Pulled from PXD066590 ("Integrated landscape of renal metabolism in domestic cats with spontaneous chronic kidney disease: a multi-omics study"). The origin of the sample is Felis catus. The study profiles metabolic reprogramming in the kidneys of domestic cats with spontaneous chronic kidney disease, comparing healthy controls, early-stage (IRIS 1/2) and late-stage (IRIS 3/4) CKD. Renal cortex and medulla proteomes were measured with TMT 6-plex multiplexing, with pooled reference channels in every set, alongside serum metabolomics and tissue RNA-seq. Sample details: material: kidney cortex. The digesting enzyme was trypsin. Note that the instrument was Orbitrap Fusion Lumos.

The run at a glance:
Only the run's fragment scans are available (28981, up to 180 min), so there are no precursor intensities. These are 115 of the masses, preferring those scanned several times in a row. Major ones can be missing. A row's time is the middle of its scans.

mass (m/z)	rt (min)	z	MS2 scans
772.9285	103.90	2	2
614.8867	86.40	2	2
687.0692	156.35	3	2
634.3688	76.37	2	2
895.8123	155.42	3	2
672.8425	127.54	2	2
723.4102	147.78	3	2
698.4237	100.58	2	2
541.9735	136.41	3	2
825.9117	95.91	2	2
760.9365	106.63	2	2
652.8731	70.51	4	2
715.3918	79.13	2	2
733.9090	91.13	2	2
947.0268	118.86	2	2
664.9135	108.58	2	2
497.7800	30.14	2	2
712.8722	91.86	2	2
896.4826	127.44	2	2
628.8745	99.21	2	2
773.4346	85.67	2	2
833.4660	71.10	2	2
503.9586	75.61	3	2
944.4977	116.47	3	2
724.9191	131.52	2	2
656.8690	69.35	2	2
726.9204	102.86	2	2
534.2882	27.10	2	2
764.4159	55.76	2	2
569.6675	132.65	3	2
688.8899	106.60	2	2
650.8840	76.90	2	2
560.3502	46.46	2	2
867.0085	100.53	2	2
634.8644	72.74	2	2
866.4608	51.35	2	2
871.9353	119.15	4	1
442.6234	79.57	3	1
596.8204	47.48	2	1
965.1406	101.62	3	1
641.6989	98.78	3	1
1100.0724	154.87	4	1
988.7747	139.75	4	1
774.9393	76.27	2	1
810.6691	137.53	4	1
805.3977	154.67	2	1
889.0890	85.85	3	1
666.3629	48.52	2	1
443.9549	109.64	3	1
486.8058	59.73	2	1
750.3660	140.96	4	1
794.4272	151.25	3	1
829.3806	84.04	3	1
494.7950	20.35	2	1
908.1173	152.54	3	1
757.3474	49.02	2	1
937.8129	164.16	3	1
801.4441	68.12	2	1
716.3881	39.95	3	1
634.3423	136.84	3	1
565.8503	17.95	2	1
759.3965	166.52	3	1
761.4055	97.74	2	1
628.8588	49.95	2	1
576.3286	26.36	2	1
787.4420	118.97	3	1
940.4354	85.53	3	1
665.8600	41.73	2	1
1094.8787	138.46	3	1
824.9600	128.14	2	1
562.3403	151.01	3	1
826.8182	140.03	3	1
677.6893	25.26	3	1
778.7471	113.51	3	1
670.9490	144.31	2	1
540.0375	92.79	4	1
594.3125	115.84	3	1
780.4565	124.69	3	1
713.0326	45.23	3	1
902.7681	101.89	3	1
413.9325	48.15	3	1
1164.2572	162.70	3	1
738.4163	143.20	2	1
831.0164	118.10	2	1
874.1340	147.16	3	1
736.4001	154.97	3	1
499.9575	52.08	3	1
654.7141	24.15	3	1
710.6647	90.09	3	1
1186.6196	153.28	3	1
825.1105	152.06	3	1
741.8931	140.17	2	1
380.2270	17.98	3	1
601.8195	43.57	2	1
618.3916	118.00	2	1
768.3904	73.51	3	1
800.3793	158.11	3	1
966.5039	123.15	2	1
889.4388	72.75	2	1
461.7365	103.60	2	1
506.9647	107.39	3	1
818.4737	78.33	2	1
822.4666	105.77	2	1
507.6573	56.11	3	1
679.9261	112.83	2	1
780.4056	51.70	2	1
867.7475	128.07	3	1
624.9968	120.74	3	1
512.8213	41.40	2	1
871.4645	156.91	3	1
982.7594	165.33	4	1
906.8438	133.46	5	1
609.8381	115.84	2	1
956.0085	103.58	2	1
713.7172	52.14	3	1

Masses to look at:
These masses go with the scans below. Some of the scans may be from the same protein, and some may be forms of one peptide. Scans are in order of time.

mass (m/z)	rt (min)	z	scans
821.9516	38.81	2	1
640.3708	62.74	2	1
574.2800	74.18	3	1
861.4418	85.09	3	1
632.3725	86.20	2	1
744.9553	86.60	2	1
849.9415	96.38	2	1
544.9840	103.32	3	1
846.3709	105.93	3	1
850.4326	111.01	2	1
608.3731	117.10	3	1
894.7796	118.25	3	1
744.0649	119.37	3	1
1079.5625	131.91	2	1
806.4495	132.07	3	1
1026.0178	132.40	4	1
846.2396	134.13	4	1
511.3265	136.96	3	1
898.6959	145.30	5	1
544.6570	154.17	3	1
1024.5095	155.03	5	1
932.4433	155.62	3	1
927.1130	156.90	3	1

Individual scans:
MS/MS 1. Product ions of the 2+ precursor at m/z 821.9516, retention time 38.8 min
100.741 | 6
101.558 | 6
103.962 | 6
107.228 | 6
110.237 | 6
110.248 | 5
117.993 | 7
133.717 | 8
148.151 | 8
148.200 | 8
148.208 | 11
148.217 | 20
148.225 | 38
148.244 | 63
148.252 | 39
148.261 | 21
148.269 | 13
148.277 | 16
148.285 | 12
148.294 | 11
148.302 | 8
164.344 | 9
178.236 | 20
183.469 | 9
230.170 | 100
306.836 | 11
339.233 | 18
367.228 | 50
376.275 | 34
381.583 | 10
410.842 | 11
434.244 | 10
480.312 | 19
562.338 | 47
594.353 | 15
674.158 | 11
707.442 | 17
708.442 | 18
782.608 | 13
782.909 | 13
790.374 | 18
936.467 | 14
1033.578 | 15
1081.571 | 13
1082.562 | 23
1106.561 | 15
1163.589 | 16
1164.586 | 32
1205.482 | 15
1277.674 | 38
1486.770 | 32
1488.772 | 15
Proposed peptide: [TMT6plex]-HLGGLVC[Carbamidomethyl]DGEK[TMT6plex] (99%)
Fragment annotation: {"376.275": "y1 +K[TMT6plex]", "562.338": "y3 +GE", "936.467": "y6 +VC[Carbamidomethyl]D", "1106.561": "y8 +GL", "1163.589": "y9 +G", "367.228": "b1 +[TMT6plex]-H", "480.312": "b2 +L", "594.353": "b4 +GG", "707.442": "b5 +L", "1081.571": "b8 +VC[Carbamidomethyl]D", "339.233": "a1", "230.170": "whole tag"}

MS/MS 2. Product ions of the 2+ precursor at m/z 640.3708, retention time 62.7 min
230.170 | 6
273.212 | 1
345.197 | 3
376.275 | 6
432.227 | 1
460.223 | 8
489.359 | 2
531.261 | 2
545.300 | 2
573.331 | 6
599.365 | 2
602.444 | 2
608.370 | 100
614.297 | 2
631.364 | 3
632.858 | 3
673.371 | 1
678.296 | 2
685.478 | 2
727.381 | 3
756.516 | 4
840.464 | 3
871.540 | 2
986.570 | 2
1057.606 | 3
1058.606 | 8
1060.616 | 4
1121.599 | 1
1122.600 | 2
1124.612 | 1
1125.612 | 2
Proposed peptide: [TMT6plex]-DDAM[Oxidation]LLK[TMT6plex] (90%)
Fragment annotation: {"376.275": "y1 +K[TMT6plex]", "489.359": "y2 +L", "602.444": "y3 +L", "345.197": "b1 +[TMT6plex]-D", "460.223": "b2 +D", "531.261": "b3 +A", "678.296": "b4 +M[Oxidation]", "685.478": "y4-CH4SO", "756.516": "y5-CH4SO", "871.540": "y6-CH4SO", "614.297": "b4-CH4SO", "727.381": "b5-CH4SO", "840.464": "b6-CH4SO", "432.227": "a2", "608.370": "precursor-CH4SO(2+)", "631.364": "precursor-H2O(2+)", "230.170": "whole tag"}

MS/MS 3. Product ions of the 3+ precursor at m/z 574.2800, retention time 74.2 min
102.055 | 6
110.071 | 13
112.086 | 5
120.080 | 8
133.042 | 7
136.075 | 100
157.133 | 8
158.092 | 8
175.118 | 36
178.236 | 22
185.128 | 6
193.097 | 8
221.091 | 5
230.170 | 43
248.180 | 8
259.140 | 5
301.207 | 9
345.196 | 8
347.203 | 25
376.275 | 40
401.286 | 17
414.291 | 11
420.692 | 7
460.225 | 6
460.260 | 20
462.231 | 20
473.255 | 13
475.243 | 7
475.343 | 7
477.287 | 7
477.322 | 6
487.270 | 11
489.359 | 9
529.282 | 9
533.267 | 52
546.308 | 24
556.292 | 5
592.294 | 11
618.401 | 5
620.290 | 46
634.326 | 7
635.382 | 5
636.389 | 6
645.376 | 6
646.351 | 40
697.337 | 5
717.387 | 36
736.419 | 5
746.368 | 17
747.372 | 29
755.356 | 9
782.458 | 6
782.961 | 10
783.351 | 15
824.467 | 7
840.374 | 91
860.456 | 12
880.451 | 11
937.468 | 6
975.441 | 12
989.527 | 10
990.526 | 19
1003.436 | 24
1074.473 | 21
Proposed peptide: [TMT6plex]-TEC[Carbamidomethyl]YGYALADATR via the M+1 peak (99%)
Fragment annotation: {"175.118": "y1 +R", "347.203": "y3 +AT", "462.231": "y4 +D", "533.267": "y5 +A", "646.351": "y6 +L", "717.387": "y7 +A", "880.451": "y8 +Y", "937.468": "y9 +G", "460.260": "b2 +[TMT6plex]-TE", "620.290": "b3 +C[Carbamidomethyl]", "783.351": "b4 +Y", "840.374": "b5 +G", "1003.436": "b6 +Y", "1074.473": "b7 +A", "158.092": "y1-NH3", "259.140": "y2-NH3", "592.294": "a3", "755.356": "a4", "975.441": "a6", "157.133": "int(AL-CO)", "185.128": "int(AL)", "193.097": "int(YG-CO)", "221.091": "int(YG)", "102.055": "Imm-E", "112.086": "Imm-R-NH3", "133.042": "Imm-C(cam)", "136.075": "Imm-Y", "230.170": "whole tag"}

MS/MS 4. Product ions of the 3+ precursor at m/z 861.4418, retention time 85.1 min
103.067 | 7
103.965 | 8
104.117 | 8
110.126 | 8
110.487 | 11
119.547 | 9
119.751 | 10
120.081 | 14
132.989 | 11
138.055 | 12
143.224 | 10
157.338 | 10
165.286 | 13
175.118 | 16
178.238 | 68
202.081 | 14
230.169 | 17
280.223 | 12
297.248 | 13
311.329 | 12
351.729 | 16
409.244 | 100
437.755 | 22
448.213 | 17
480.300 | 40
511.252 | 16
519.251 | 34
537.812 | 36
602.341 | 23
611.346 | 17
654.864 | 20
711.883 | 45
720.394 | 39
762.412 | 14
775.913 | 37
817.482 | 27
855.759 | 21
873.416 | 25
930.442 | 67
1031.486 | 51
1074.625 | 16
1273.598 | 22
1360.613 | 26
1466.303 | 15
Proposed peptide: unidentified
Part of the spectrum fits: [TMT6plex]-K[TMT6plex]DDGISFSNQTGPAWAGSER (3+, m/z 861.11): y1 175.118, y4 448.213, y5 519.251, b3 817.482, y8 873.416, y9 930.442, y10 1031.486, b6 1074.625, y12 1273.598

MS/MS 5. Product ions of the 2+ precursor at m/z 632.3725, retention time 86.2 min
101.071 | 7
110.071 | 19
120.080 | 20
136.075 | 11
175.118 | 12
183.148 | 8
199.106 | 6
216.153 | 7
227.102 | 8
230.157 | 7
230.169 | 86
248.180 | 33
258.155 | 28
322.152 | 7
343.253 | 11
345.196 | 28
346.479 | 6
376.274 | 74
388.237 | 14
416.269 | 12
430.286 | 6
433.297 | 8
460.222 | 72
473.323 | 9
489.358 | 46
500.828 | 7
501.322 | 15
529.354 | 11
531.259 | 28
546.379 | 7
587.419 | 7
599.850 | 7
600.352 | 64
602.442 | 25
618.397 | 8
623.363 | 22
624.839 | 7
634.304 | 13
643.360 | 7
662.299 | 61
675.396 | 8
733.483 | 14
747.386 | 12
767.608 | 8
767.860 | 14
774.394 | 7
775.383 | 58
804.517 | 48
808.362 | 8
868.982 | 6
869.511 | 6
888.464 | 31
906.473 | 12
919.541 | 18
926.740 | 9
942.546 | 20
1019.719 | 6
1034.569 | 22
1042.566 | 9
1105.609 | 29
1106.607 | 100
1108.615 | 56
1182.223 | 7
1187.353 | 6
Against scan 2, the neutral mass is about 16.00 Da lighter. Recurring here: that scan's b1, b2, b3, y1, y2 and y3. Moved by the same mass: scan 2's b4 to 662.299.
Proposed peptide: [TMT6plex]-DDAMLLK[TMT6plex] (99%)
Fragment annotation: {"376.274": "y1 +K[TMT6plex]", "489.358": "y2 +L", "602.442": "y3 +L", "733.483": "y4 +M", "804.517": "y5 +A", "919.541": "y6 +D", "345.196": "b1 +[TMT6plex]-D", "460.222": "b2 +D", "531.259": "b3 +A", "662.299": "b4 +M", "775.383": "b5 +L", "888.464": "b6 +L", "634.304": "a4", "747.386": "a5", "623.363": "precursor-H2O(2+)", "230.169": "whole tag"}

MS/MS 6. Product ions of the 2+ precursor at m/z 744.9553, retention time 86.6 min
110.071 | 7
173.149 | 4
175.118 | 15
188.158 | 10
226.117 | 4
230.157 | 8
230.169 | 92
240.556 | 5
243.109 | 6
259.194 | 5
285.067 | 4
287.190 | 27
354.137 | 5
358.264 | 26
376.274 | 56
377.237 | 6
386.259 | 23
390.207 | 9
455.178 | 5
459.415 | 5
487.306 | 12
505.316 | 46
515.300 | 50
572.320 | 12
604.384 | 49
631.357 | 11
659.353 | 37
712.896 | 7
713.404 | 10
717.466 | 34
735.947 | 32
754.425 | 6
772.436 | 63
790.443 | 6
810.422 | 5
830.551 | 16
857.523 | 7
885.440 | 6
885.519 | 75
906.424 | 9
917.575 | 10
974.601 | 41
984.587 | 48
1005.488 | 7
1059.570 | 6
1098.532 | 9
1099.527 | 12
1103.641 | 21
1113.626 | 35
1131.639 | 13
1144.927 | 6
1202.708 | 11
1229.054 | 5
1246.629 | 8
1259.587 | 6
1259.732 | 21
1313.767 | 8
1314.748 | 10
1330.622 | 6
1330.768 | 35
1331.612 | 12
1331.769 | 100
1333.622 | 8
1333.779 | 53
Proposed peptide: [TMT6plex]-GVEGSLIVEK[TMT6plex] (99%)
Fragment annotation: {"376.274": "y1 +K[TMT6plex]", "505.316": "y2 +E", "604.384": "y3 +V", "717.466": "y4 +I", "830.551": "y5 +L", "917.575": "y6 +S", "974.601": "y7 +G", "1103.641": "y8 +E", "1202.708": "y9 +V", "287.190": "b1 +[TMT6plex]-G", "386.259": "b2 +V", "515.300": "b3 +E", "572.320": "b4 +G", "659.353": "b5 +S", "772.436": "b6 +L", "885.519": "b7 +I", "984.587": "b8 +V", "1113.626": "b9 +E", "754.425": "b6-H2O", "259.194": "a1", "358.264": "a2", "487.306": "a3", "631.357": "a5", "857.523": "a7", "735.947": "precursor-H2O(2+)", "230.169": "whole tag"}

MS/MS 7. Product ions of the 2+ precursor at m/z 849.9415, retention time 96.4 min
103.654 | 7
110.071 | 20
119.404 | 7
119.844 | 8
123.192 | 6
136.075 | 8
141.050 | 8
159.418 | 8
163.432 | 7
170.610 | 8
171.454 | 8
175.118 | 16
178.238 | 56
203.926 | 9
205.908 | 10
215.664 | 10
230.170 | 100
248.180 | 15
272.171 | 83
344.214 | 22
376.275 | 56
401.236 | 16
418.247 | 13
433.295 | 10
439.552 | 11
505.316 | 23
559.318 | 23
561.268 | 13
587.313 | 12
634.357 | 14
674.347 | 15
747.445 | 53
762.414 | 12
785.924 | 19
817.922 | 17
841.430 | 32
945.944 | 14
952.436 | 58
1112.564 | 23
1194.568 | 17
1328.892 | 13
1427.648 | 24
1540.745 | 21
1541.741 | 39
Proposed peptide: [TMT6plex]-NGWSYDIEEK[TMT6plex] (99%)
Fragment annotation: {"376.275": "y1 +K[TMT6plex]", "505.316": "y2 +E", "634.357": "y3 +E", "747.445": "y4 +I", "1112.564": "y7 +SYD", "344.214": "b1 +[TMT6plex]-N", "401.236": "b2 +G", "587.313": "b3 +W", "674.347": "b4 +S", "952.436": "b6 +YD", "1194.568": "b8 +IE", "559.318": "a3", "841.430": "precursor-NH3(2+)", "136.075": "Imm-Y", "230.170": "whole tag"}

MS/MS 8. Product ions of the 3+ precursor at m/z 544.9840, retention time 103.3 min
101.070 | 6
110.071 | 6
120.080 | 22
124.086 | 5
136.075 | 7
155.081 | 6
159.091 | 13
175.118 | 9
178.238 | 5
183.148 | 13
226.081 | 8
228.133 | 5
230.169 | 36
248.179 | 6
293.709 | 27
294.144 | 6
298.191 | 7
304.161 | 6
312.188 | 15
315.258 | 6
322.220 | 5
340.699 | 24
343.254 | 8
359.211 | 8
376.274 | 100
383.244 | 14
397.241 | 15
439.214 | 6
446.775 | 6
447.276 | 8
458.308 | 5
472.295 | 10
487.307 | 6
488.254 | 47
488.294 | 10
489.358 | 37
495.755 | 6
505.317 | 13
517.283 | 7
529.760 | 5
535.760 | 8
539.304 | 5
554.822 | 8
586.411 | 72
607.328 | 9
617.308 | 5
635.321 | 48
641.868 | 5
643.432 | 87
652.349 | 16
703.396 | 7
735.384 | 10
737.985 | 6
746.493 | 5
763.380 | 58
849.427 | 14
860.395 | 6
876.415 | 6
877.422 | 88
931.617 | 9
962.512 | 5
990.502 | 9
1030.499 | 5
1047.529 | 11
Proposed peptide: [TMT6plex]-EEFQNLGPIK[TMT6plex] (99%)
Fragment annotation: {"376.274": "y1 +K[TMT6plex]", "489.358": "y2 +I", "586.411": "y3 +P", "293.709": "y3(2+)", "643.432": "y4 +G", "322.220": "y4(2+)", "359.211": "b1 +[TMT6plex]-E", "488.254": "b2 +E", "635.321": "b3 +F", "763.380": "b4 +Q", "877.422": "b5 +N", "990.502": "b6 +L", "1047.529": "b7 +G", "617.308": "b3-H2O", "860.395": "b5-NH3", "1030.499": "b7-NH3", "607.328": "a3", "735.384": "a4", "849.427": "a5", "962.512": "a6", "539.304": "precursor-NH3(3+)", "155.081": "int(GP)", "228.133": "int(NL)", "101.070": "Imm-Q", "120.080": "Imm-F", "230.169": "whole tag"}

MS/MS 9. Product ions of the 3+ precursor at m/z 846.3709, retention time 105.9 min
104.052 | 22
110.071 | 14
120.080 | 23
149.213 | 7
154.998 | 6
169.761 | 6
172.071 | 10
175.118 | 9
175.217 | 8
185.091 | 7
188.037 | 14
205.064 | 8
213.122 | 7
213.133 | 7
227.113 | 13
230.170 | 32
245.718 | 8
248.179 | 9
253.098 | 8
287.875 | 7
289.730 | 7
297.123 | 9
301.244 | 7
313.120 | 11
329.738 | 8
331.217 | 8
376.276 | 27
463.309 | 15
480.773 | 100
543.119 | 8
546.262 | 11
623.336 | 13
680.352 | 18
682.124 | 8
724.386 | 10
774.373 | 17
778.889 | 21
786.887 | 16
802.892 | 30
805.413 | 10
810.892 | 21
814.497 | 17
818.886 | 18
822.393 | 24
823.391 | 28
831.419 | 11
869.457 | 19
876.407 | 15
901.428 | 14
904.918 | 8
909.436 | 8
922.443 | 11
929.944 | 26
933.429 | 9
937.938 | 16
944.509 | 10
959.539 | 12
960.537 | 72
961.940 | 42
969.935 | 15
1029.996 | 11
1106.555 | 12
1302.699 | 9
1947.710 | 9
Proposed peptide: [TMT6plex]-EEK[TMT6plex]DPGMGGMGGM[Oxidation]GGGMGGGM[Oxidation]F (65%) / [TMT6plex]-EEK[TMT6plex]DPGMGGMGGM[Oxidation]GGGM[Oxidation]GGGMF (20%) / [TMT6plex]-EEK[TMT6plex]DPGMGGM[Oxidation]GGMGGGMGGGM[Oxidation]F (10%)
The site of the modification is ambiguous.
Fragment annotation, assuming the first: {"313.120": "y2 +M[Oxidation]F", "960.537": "b4", "480.773": "b4(2+)", "623.336": "b7(2+) +PGM", "680.352": "b9(2+) +GG", "774.373": "b11(2+) +MG", "802.892": "b12(2+) +G", "876.407": "b13(2+) +M[Oxidation]", "904.918": "b14(2+) +G", "933.429": "b15(2+) +G", "961.940": "b16(2+) +G", "331.217": "a1", "172.071": "int(GGG)", "104.052": "Imm-M", "120.080": "Imm-F", "230.170": "whole tag"}

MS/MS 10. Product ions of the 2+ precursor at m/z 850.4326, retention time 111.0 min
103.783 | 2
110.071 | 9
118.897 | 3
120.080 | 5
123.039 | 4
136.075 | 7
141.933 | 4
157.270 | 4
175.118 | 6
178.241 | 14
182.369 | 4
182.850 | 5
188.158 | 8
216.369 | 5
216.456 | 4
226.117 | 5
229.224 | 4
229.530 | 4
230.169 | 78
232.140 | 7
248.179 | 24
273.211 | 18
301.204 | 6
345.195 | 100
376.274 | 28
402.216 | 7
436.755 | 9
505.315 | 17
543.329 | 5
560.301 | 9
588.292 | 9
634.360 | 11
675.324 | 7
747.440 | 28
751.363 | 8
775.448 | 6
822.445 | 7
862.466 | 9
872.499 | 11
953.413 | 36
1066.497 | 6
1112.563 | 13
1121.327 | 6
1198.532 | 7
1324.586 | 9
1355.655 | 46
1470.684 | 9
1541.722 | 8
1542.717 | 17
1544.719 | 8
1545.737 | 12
Compared with scan 7, this peptide measures about 0.98 Da heavier. Shared peaks include that scan's y1, y2, y3, y4 and y7. Shifted by that mass: scan 7's b1 to 345.195, b2 to 402.216, b3 to 588.292, b4 to 675.324, b6 to 953.413.
Proposed peptide: [TMT6plex]-N[Deamidated]GWSYDIEEK[TMT6plex] (99%)
Fragment annotation: {"376.274": "y1 +K[TMT6plex]", "505.315": "y2 +E", "634.360": "y3 +E", "747.440": "y4 +I", "862.466": "y5 +D", "1112.563": "y7 +SY", "1355.655": "y9 +GW", "345.195": "b1 +[TMT6plex]-N[Deamidated]", "402.216": "b2 +G", "588.292": "b3 +W", "675.324": "b4 +S", "953.413": "b6 +YD", "1066.497": "b7 +I", "1324.586": "b9 +EE", "560.301": "a3", "136.075": "Imm-Y", "230.169": "whole tag"}

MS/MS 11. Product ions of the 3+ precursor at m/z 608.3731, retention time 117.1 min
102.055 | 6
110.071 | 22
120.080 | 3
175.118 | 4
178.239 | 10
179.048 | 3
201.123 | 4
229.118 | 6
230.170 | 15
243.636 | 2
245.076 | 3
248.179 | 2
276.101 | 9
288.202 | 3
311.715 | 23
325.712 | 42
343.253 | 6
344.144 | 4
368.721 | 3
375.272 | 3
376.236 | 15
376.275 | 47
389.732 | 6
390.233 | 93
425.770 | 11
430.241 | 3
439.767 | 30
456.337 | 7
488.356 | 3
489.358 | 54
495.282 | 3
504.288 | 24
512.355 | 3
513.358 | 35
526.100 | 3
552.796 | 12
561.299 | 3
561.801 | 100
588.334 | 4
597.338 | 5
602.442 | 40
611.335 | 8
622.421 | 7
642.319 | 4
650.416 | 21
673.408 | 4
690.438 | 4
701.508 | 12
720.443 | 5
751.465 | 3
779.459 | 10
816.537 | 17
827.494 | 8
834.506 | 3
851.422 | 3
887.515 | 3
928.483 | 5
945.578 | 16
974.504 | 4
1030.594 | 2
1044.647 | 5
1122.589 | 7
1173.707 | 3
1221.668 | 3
Proposed peptide: [TMT6plex]-LLGHEVEDVIIK[TMT6plex] (99%)
Fragment annotation: {"376.275": "y1 +K[TMT6plex]", "489.358": "y2 +I", "602.442": "y3 +I", "701.508": "y4 +V", "816.537": "y5 +D", "945.578": "y6 +E", "1044.647": "y7 +V", "343.253": "b1 +[TMT6plex]-L", "456.337": "b2 +L", "513.358": "b3 +G", "650.416": "b4 +H", "325.712": "b4(2+)", "779.459": "b5 +E", "390.233": "b5(2+)", "439.767": "b6(2+) +V", "504.288": "b7(2+) +E", "1122.589": "b8 +D", "561.801": "b8(2+)", "1221.668": "b9 +V", "611.335": "b9(2+)", "495.282": "b7-H2O(2+)", "552.796": "b8-H2O(2+)", "622.421": "a4", "751.465": "a5", "201.123": "int(EV-CO)", "229.118": "int(EV)", "245.076": "int(ED)", "344.144": "int(VED)", "102.055": "Imm-E", "110.071": "Imm-H", "230.170": "whole tag"}

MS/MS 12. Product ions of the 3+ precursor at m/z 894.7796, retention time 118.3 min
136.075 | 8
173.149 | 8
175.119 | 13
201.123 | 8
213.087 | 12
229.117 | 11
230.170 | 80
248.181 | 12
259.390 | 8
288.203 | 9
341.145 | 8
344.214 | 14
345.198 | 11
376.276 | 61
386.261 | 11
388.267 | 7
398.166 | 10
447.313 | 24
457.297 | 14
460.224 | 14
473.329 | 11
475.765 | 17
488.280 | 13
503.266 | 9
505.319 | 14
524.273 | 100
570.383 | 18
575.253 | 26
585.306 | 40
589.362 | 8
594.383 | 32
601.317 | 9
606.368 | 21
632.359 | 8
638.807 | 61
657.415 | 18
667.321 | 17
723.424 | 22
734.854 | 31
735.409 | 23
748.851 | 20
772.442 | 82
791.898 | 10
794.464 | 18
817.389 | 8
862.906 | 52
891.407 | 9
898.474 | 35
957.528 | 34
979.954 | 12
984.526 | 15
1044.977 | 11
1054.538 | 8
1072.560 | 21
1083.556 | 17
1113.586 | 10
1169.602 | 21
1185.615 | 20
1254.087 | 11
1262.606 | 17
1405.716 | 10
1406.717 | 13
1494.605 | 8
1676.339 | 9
Proposed peptide: unknown

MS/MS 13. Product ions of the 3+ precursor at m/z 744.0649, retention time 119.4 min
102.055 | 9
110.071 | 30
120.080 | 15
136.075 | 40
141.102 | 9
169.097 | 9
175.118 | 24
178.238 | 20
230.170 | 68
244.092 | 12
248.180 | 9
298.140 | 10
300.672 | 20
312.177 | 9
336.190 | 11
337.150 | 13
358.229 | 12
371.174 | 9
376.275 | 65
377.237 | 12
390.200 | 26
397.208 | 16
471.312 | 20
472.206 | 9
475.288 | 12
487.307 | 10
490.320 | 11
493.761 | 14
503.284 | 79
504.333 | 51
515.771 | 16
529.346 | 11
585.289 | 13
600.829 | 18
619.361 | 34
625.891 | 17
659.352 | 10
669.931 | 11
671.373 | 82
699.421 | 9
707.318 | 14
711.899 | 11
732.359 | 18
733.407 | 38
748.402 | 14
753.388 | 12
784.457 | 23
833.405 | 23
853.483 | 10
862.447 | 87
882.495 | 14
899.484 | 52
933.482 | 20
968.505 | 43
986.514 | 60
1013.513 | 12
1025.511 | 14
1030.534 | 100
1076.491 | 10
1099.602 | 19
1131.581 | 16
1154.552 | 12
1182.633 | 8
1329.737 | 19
Proposed peptide: [TMT6plex]-C[Carbamidomethyl]IPALDSITPANEDQK[TMT6plex] (99%)
Fragment annotation: {"376.275": "y1 +K[TMT6plex]", "504.333": "y2 +Q", "619.361": "y3 +D", "748.402": "y4 +E", "862.447": "y5 +N", "933.482": "y6 +A", "1030.534": "y7 +P", "515.771": "y7(2+)", "1131.581": "y8 +T", "390.200": "b1 +[TMT6plex]-C[Carbamidomethyl]", "503.284": "b2 +I", "671.373": "b4 +PA", "784.457": "b5 +L", "899.484": "b6 +D", "986.514": "b7 +S", "1099.602": "b8 +I", "487.307": "y2-NH3", "1013.513": "y7-NH3", "968.505": "b7-H2O", "1182.633": "b9-H2O", "475.288": "a2", "141.102": "int(PA-CO)", "169.097": "int(PA)", "244.092": "int(NE)", "397.208": "int(PALD)", "102.055": "Imm-E", "230.170": "whole tag"}

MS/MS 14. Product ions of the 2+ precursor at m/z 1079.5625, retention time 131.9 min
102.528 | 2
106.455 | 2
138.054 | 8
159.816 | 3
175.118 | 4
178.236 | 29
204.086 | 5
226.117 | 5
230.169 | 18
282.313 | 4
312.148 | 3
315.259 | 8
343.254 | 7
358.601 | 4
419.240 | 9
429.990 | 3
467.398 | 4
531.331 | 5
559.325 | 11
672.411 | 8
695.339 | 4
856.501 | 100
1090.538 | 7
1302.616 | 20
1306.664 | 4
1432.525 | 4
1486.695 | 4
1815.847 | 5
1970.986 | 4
Proposed peptide: [TMT6plex]-ISELSGC[Carbamidomethyl]NPDPQIVPFR (90%)
Fragment annotation: {"175.118": "y1 +R", "419.240": "y3 +PF", "856.501": "y7", "1486.695": "y13", "1815.847": "y16 +SEL", "343.254": "b1 +[TMT6plex]-I", "559.325": "b3 +SE", "672.411": "b4 +L", "1090.538": "b8", "1302.616": "b10 +PD", "315.259": "a1", "531.331": "a3", "226.117": "int(PQ)", "230.169": "whole tag"}

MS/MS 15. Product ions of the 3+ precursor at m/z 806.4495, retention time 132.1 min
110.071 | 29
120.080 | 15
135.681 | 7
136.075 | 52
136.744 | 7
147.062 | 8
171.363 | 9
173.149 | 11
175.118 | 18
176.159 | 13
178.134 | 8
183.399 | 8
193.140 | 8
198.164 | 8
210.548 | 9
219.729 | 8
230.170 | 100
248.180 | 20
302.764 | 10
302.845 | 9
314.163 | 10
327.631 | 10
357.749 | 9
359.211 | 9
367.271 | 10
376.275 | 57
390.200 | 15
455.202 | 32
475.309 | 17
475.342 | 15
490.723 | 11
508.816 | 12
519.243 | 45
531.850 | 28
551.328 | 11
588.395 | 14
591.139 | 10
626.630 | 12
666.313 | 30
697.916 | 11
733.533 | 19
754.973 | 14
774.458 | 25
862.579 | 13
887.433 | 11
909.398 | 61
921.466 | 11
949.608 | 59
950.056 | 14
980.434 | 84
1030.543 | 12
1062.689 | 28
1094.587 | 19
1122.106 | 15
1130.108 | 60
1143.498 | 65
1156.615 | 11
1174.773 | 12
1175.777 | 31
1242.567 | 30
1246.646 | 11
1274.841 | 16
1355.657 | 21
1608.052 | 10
Proposed peptide: [TMT6plex]-C[Carbamidomethyl]EFQDAYVLLSEK[TMT6plex]K[TMT6plex] (99%)
Fragment annotation: {"376.275": "y1 +K[TMT6plex]", "733.533": "y2 +K[TMT6plex]", "367.271": "y2(2+)", "862.579": "y3 +E", "949.608": "y4 +S", "475.309": "y4(2+)", "1062.689": "y5 +L", "531.850": "y5(2+)", "1175.777": "y6 +L", "588.395": "y6(2+)", "1274.841": "y7 +V", "754.973": "y9(2+) +AY", "950.056": "y12(2+) +FQD", "390.200": "b1 +[TMT6plex]-C[Carbamidomethyl]", "519.243": "b2 +E", "666.313": "b3 +F", "909.398": "b5 +QD", "980.434": "b6 +A", "1143.498": "b7 +Y", "1242.567": "b8 +V", "1355.657": "b9 +L", "120.080": "Imm-F", "136.075": "Imm-Y", "230.170": "whole tag"}

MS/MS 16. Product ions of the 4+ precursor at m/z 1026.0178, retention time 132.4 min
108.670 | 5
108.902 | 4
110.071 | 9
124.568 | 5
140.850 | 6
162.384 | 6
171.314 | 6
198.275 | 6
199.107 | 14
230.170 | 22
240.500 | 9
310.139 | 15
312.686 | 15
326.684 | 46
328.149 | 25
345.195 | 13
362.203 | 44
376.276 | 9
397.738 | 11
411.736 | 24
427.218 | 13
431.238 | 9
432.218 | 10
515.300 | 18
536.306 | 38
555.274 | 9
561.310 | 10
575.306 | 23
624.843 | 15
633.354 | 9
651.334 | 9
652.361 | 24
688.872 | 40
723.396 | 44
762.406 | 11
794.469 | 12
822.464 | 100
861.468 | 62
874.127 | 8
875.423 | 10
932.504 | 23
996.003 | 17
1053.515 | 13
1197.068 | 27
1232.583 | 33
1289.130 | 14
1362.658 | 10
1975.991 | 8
Proposed peptide: [TMT6plex]-N[Deamidated]GLHAVPTEVQFLAGTEDK[TMT6plex]DC[Carbamidomethyl]PEAEAPLDC[Carbamidomethyl]K[TMT6plex] via the M+1 peak (90%)
Fragment annotation: {"376.276": "y1 +K[TMT6plex]", "536.306": "y2 +C[Carbamidomethyl]", "651.334": "y3 +D", "861.468": "y5 +PL", "431.238": "y5(2+)", "932.504": "y6 +A", "996.003": "y13(2+)", "1053.515": "y14(2+) +D", "1197.068": "y17(2+) +GTE", "1232.583": "y18(2+) +A", "1289.130": "y19(2+) +L", "1362.658": "y20(2+) +F", "345.195": "b1 +[TMT6plex]-N[Deamidated]", "515.300": "b3 +GL", "652.361": "b4 +H", "326.684": "b4(2+)", "723.396": "b5 +A", "362.203": "b5(2+)", "822.464": "b6 +V", "411.736": "b6(2+)", "575.306": "b9(2+) +PTE", "624.843": "b10(2+) +V", "688.872": "b11(2+) +Q", "762.406": "b12(2+) +F", "794.469": "a6", "199.107": "int(PT)", "310.139": "int(PTE-H2O)", "328.149": "int(PTE)", "427.218": "int(VPTE)", "555.274": "int(PTEVQ)", "110.071": "Imm-H", "230.170": "whole tag"}

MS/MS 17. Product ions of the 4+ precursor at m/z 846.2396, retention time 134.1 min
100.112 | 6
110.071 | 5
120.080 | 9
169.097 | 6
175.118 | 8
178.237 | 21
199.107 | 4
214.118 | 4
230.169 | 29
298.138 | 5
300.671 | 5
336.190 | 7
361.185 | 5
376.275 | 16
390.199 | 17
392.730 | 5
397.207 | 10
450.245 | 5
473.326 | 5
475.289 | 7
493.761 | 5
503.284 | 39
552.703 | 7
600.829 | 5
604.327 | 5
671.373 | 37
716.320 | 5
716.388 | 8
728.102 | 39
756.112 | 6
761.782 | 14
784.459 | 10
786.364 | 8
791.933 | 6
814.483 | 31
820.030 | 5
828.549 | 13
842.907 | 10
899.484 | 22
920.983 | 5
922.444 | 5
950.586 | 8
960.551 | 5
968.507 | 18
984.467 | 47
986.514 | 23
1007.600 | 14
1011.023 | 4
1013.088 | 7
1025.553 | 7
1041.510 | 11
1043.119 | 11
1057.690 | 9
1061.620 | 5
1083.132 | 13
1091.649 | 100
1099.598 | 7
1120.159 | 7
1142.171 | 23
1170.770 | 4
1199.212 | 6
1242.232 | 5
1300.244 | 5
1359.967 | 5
Against scan 13, this peptide measures about 1151.76 Da heavier. The peaks in common include that scan's b1, b2, b4, b5, b6, b7 and b8. Shifted by that mass, divided by the ion's charge: scan 13's y7(2+) to 1091.649 (y15(2+) here).
Proposed peptide: [TMT6plex]-C[Carbamidomethyl]IPALDSITPANEDQK[TMT6plex]IGIEIIK[TMT6plex]R (99%)
Fragment annotation: {"175.118": "y1 +R", "1057.690": "y7", "1170.770": "y8 +I", "828.549": "y10(2+) +QK[TMT6plex]", "552.703": "y10(3+)", "950.586": "y12(2+) +ED", "1007.600": "y13(2+) +N", "1043.119": "y14(2+) +A", "1091.649": "y15(2+) +P", "728.102": "y15(3+)", "1142.171": "y16(2+) +T", "761.782": "y16(3+)", "1242.232": "y18(2+) +SI", "960.551": "y22(3+)", "390.199": "b1 +[TMT6plex]-C[Carbamidomethyl]", "503.284": "b2 +I", "671.373": "b4 +PA", "784.459": "b5 +L", "899.484": "b6 +D", "986.514": "b7 +S", "1099.598": "b8 +I", "820.030": "y10-NH3(2+)", "1083.132": "y15-NH3(2+)", "968.507": "b7-H2O", "475.289": "a2", "169.097": "int(PA)", "199.107": "int(TP)", "397.207": "int(PALD)", "230.169": "whole tag"}

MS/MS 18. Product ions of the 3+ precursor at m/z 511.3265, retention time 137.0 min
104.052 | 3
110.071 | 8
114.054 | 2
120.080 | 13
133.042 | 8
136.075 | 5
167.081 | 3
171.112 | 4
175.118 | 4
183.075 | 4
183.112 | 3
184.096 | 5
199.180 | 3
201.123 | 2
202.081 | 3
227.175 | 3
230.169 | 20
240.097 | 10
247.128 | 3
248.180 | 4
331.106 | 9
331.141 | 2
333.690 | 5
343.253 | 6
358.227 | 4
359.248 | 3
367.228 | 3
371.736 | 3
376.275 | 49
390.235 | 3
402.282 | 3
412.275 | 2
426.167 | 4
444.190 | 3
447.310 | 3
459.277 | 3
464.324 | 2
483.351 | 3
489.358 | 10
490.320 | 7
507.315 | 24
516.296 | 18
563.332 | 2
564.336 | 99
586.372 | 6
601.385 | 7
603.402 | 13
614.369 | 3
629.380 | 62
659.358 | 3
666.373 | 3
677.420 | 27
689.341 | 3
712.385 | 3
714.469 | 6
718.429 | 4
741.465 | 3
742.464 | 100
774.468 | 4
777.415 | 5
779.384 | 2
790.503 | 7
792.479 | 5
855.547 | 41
Proposed peptide: [TMT6plex]-QTGLLLLGMK[TMT6plex] (99%)
Fragment annotation: {"376.275": "y1 +K[TMT6plex]", "507.315": "y2 +M", "564.336": "y3 +G", "677.420": "y4 +L", "790.503": "y5 +L", "358.227": "b1 +[TMT6plex]-Q", "459.277": "b2 +T", "516.296": "b3 +G", "629.380": "b4 +L", "742.464": "b5 +L", "855.547": "b6 +L", "359.248": "y1-NH3", "601.385": "a4", "714.469": "a5", "171.112": "int(GL)", "199.180": "int(LL-CO)", "227.175": "int(LL)", "104.052": "Imm-M", "230.169": "whole tag"}

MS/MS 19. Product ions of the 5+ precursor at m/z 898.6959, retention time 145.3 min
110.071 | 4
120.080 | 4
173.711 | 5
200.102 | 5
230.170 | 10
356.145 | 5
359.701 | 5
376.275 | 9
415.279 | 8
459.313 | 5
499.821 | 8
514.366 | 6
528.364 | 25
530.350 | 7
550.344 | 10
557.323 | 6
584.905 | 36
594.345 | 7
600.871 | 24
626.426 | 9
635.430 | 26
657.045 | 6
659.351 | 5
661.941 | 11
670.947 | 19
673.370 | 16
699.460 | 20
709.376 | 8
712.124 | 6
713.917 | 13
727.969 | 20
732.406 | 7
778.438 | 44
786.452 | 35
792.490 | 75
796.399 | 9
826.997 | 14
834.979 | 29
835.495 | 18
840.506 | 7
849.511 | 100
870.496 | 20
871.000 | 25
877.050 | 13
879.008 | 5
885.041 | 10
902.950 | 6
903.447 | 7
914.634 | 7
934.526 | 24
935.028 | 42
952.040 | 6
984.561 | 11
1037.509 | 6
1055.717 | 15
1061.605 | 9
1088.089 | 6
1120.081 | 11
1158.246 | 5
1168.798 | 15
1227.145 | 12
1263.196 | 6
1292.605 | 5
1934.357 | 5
Proposed peptide: [TMT6plex]-QSK[TMT6plex]PVTTPEEIAQVATISAN[Deamidated]GDK[TMT6plex]EIGNIISDAM[Oxidation]K[TMT6plex] (80%)
Fragment annotation: {"376.275": "y1 +K[TMT6plex]", "594.345": "y3 +AM[Oxidation]", "709.376": "y4 +D", "796.399": "y5 +S", "499.821": "b5(2+)", "550.344": "b6(2+) +T", "600.871": "b7(2+) +T", "713.917": "b9(2+) +PE", "778.438": "b10(2+) +E", "834.979": "b11(2+) +I", "870.496": "b12(2+) +A", "934.526": "b13(2+) +Q", "1263.196": "b20(2+)", "459.313": "y2-CH4SO", "530.350": "y3-CH4SO", "732.406": "y5-CH4SO", "356.145": "int(PEE)", "659.351": "int(GDK[TMT6plex]E)", "230.170": "whole tag", "871.000": "b12(2+) iso1", "935.028": "b13(2+) iso1"}

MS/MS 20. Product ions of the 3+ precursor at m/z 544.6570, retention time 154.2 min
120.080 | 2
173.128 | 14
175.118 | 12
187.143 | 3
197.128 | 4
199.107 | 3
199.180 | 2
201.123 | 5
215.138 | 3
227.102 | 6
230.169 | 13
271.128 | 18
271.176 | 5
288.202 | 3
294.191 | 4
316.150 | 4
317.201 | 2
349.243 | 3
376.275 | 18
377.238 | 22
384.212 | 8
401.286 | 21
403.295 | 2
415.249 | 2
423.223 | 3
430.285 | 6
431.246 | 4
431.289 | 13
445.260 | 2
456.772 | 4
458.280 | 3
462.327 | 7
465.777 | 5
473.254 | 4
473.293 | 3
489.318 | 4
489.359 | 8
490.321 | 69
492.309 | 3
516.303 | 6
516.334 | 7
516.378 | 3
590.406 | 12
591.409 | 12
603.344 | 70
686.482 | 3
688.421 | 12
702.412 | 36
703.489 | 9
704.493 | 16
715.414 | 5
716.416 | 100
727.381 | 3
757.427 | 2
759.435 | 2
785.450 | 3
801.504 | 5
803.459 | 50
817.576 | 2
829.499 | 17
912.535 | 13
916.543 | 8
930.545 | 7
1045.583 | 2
Proposed peptide: [TMT6plex]-FIPEITVSDILR (99%)
Fragment annotation: {"175.118": "y1 +R", "288.202": "y2 +L", "401.286": "y3 +I", "603.344": "y5 +SD", "702.412": "y6 +V", "803.459": "y7 +T", "916.543": "y8 +I", "1045.583": "y9 +E", "377.238": "b1 +[TMT6plex]-F", "490.321": "b2 +I", "716.416": "b4 +PE", "829.499": "b5 +I", "930.545": "b6 +T", "271.176": "y2-NH3", "785.450": "y7-H2O", "912.535": "b6-H2O", "349.243": "a1", "462.327": "a2", "688.421": "a4", "801.504": "a5", "173.128": "int(TV-CO)", "187.143": "int(IT-CO)", "197.128": "int(IT-H2O)", "199.107": "int(PE-CO)", "201.123": "int(TV)", "215.138": "int(IT)", "227.102": "int(PE)", "316.150": "int(SDI)", "120.080": "Imm-F", "230.169": "whole tag"}

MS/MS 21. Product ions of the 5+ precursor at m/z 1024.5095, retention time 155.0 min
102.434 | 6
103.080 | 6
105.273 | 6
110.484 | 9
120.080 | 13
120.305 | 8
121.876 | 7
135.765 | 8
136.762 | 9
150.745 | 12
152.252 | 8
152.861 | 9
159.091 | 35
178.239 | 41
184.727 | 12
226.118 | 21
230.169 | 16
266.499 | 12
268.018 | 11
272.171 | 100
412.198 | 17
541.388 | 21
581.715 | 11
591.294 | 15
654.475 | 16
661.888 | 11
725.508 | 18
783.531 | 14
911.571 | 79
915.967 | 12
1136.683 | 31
Proposed peptide: no reliable match

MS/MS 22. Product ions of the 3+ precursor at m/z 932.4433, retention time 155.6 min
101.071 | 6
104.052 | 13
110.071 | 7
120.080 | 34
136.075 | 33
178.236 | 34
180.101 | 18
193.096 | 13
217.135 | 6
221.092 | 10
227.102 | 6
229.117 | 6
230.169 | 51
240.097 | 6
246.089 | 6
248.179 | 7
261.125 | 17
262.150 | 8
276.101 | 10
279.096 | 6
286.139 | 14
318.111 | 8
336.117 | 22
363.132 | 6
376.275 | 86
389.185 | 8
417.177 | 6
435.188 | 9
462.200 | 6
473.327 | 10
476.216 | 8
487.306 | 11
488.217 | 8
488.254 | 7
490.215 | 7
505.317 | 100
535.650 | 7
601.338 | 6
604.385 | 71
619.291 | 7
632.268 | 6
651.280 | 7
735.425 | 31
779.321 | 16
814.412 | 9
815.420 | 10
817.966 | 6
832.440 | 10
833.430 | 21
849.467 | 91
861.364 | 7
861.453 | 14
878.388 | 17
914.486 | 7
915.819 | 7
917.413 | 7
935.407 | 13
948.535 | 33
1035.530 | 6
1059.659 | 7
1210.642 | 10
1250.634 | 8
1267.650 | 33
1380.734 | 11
Proposed peptide: IM[Oxidation]QSSSEVGYDAMLGDFVNMVEK[TMT6plex] (99%)
Fragment annotation: {"376.275": "y1 +K[TMT6plex]", "505.317": "y2 +E", "604.385": "y3 +V", "735.425": "y4 +M", "849.467": "y5 +N", "948.535": "y6 +V", "1267.650": "y9 +GDF", "1380.734": "y10 +L", "261.125": "b2 +IM[Oxidation]", "389.185": "b3 +Q", "476.216": "b4 +S", "779.321": "b7 +SSE", "878.388": "b8 +V", "935.407": "b9 +G", "487.306": "y2-H2O", "832.440": "y5-NH3", "1250.634": "y9-NH3", "632.268": "b6-H2O", "861.364": "b8-NH3", "193.096": "int(GY-CO)", "221.092": "int(GY)", "229.117": "int(EV)", "246.089": "int(NM)", "276.101": "int(M[Oxidation]Q)", "279.096": "int(YD)", "286.139": "int(EVG)", "318.111": "int(DAM)", "336.117": "int(GYD)", "363.132": "int(M[Oxidation]QS)", "417.177": "int(MLGD)", "435.188": "int(VGYD)", "101.071": "Imm-Q", "104.052": "Imm-M", "120.080": "Imm-F", "136.075": "Imm-Y", "230.169": "whole tag"}

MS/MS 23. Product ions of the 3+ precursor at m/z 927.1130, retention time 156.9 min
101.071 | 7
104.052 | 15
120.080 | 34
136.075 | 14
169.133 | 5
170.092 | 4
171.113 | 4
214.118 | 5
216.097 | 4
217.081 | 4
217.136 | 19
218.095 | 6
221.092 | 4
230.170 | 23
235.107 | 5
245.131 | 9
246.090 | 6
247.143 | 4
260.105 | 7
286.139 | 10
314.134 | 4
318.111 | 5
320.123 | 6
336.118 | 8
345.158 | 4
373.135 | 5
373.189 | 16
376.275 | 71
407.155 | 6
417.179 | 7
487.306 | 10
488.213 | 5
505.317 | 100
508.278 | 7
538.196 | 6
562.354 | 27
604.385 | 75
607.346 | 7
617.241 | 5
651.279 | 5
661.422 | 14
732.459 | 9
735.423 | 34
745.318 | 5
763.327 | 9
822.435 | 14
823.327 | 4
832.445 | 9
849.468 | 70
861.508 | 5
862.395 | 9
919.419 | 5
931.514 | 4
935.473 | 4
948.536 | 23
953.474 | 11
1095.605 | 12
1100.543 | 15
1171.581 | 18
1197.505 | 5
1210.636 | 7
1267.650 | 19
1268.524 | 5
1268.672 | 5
Against scan 22, this peptide measures about 15.99 Da lighter. Shared peaks include that scan's y1, y2, y3, y4, y5, y6 and y9. Shifted by that mass: scan 22's b2 to 245.131, b3 to 373.189, b7 to 763.327, b8 to 862.395, b9 to 919.419.
Proposed peptide: IMQSSSEVGYDAMLGDFVNMVEK[TMT6plex] (99%)
Fragment annotation: {"376.275": "y1 +K[TMT6plex]", "505.317": "y2 +E", "604.385": "y3 +V", "735.423": "y4 +M", "849.468": "y5 +N", "948.536": "y6 +V", "1095.605": "y7 +F", "1210.636": "y8 +D", "1267.650": "y9 +G", "245.131": "b2 +IM", "373.189": "b3 +Q", "763.327": "b7", "862.395": "b8 +V", "919.419": "b9 +G", "1197.505": "b11 +YD", "487.306": "y2-H2O", "832.445": "y5-NH3", "931.514": "y6-NH3", "745.318": "b7-H2O", "217.136": "a2", "171.113": "int(LG)", "214.118": "int(VN)", "216.097": "int(QS)", "217.081": "int(SE)", "218.095": "int(NM-CO)", "221.092": "int(GY)", "246.090": "int(NM)", "247.143": "int(FV)", "260.105": "int(MQ)", "286.139": "int(EVG)", "318.111": "int(DAM)", "320.123": "int(GDF)", "336.118": "int(GYD)", "345.158": "int(VNM)", "407.155": "int(GYDA)", "417.179": "int(MLGD)", "101.071": "Imm-Q", "104.052": "Imm-M", "120.080": "Imm-F", "136.075": "Imm-Y", "230.170": "whole tag"}

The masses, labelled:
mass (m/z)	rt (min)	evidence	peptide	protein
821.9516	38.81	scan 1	[TMT6plex]-HLGGLVC[Carbamidomethyl]DGEK[TMT6plex]	PIPOX
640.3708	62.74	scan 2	[TMT6plex]-DDAM[Oxidation]LLK[TMT6plex]	60 kDa heat shock protein, mitochondrial (A0ABI7YC12)
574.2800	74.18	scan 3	[TMT6plex]-TEC[Carbamidomethyl]YGYALADATR via the M+1 peak	PPP5C
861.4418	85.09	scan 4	not assigned	-
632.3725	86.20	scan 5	[TMT6plex]-DDAMLLK[TMT6plex]	60 kDa heat shock protein, mitochondrial (A0ABI7YC12)
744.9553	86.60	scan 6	[TMT6plex]-GVEGSLIVEK[TMT6plex]	60 kDa heat shock protein, mitochondrial (A0ABI7YC12)
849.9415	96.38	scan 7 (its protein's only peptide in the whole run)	[TMT6plex]-NGWSYDIEEK[TMT6plex]	NDUFS4 (rests on one peptide)
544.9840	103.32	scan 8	[TMT6plex]-EEFQNLGPIK[TMT6plex]	SLC13A3
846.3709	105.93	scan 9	[TMT6plex]-EEK[TMT6plex]DPGMGGMGGM[Oxidation]GGGMGGGM[Oxidation]F (site uncertain)	60 kDa heat shock protein, mitochondrial (A0ABI7YC12)
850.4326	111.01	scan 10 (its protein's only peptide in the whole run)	[TMT6plex]-N[Deamidated]GWSYDIEEK[TMT6plex]	NDUFS4 (rests on one peptide)
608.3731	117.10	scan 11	[TMT6plex]-LLGHEVEDVIIK[TMT6plex]	UPF1
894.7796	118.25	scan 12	not assigned	-
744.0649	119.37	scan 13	[TMT6plex]-C[Carbamidomethyl]IPALDSITPANEDQK[TMT6plex]	60 kDa heat shock protein, mitochondrial (A0ABI7YC12)
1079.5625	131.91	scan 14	[TMT6plex]-ISELSGC[Carbamidomethyl]NPDPQIVPFR	L2HGDH
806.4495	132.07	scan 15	[TMT6plex]-C[Carbamidomethyl]EFQDAYVLLSEK[TMT6plex]K[TMT6plex]	60 kDa heat shock protein, mitochondrial (A0ABI7YC12)
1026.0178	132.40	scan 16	[TMT6plex]-N[Deamidated]GLHAVPTEVQFLAGTEDK[TMT6plex]DC[Carbamidomethyl]PEAEAPLDC[Carbamidomethyl]K[TMT6plex] via the M+1 peak	SLC13A3
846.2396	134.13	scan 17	[TMT6plex]-C[Carbamidomethyl]IPALDSITPANEDQK[TMT6plex]IGIEIIK[TMT6plex]R	60 kDa heat shock protein, mitochondrial (A0ABI7YC12)
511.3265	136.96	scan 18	[TMT6plex]-QTGLLLLGMK[TMT6plex]	PIPOX
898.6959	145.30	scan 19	[TMT6plex]-QSK[TMT6plex]PVTTPEEIAQVATISAN[Deamidated]GDK[TMT6plex]EIGNIISDAM[Oxidation]K[TMT6plex] (uncertain)	60 kDa heat shock protein, mitochondrial (A0ABI7YC12), if the peptide is right
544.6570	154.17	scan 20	[TMT6plex]-FIPEITVSDILR	L2HGDH
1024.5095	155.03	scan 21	not assigned	-
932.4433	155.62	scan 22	IM[Oxidation]QSSSEVGYDAMLGDFVNMVEK[TMT6plex]	60 kDa heat shock protein, mitochondrial (A0ABI7YC12)
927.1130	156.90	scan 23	IMQSSSEVGYDAMLGDFVNMVEK[TMT6plex]	60 kDa heat shock protein, mitochondrial (A0ABI7YC12)

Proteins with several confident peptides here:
- Scans 1 and 18: 2 peptides of FAD dependent oxidoreductase domain-containing protein (PIPOX, A0ABI8ALK1). These scans cover residues 89-98 and 164-174 of its 392 residues.
- Scans 2, 5, 6, 9, 13, 15, 17, 22 and 23: 7 peptides of 60 kDa heat shock protein, mitochondrial (A0ABI7YC12). These scans cover residues 227-240, 343-349, 437-460, 474-506 and 542-563 of its 563 residues. Scan 19 may belong here too.
- Scans 8 and 16: 2 peptides of Solute carrier family 13 member 3 (SLC13A3, A0ABI7YIX1). These scans cover residues 185-215 and 325-334 of its 674 residues.
- Scans 14 and 20: 2 peptides of L-2-hydroxyglutarate dehydrogenase, mitochondrial (L2HGDH, A0ABI7WK43). These scans cover residues 272-288 and 394-405 of its 469 residues.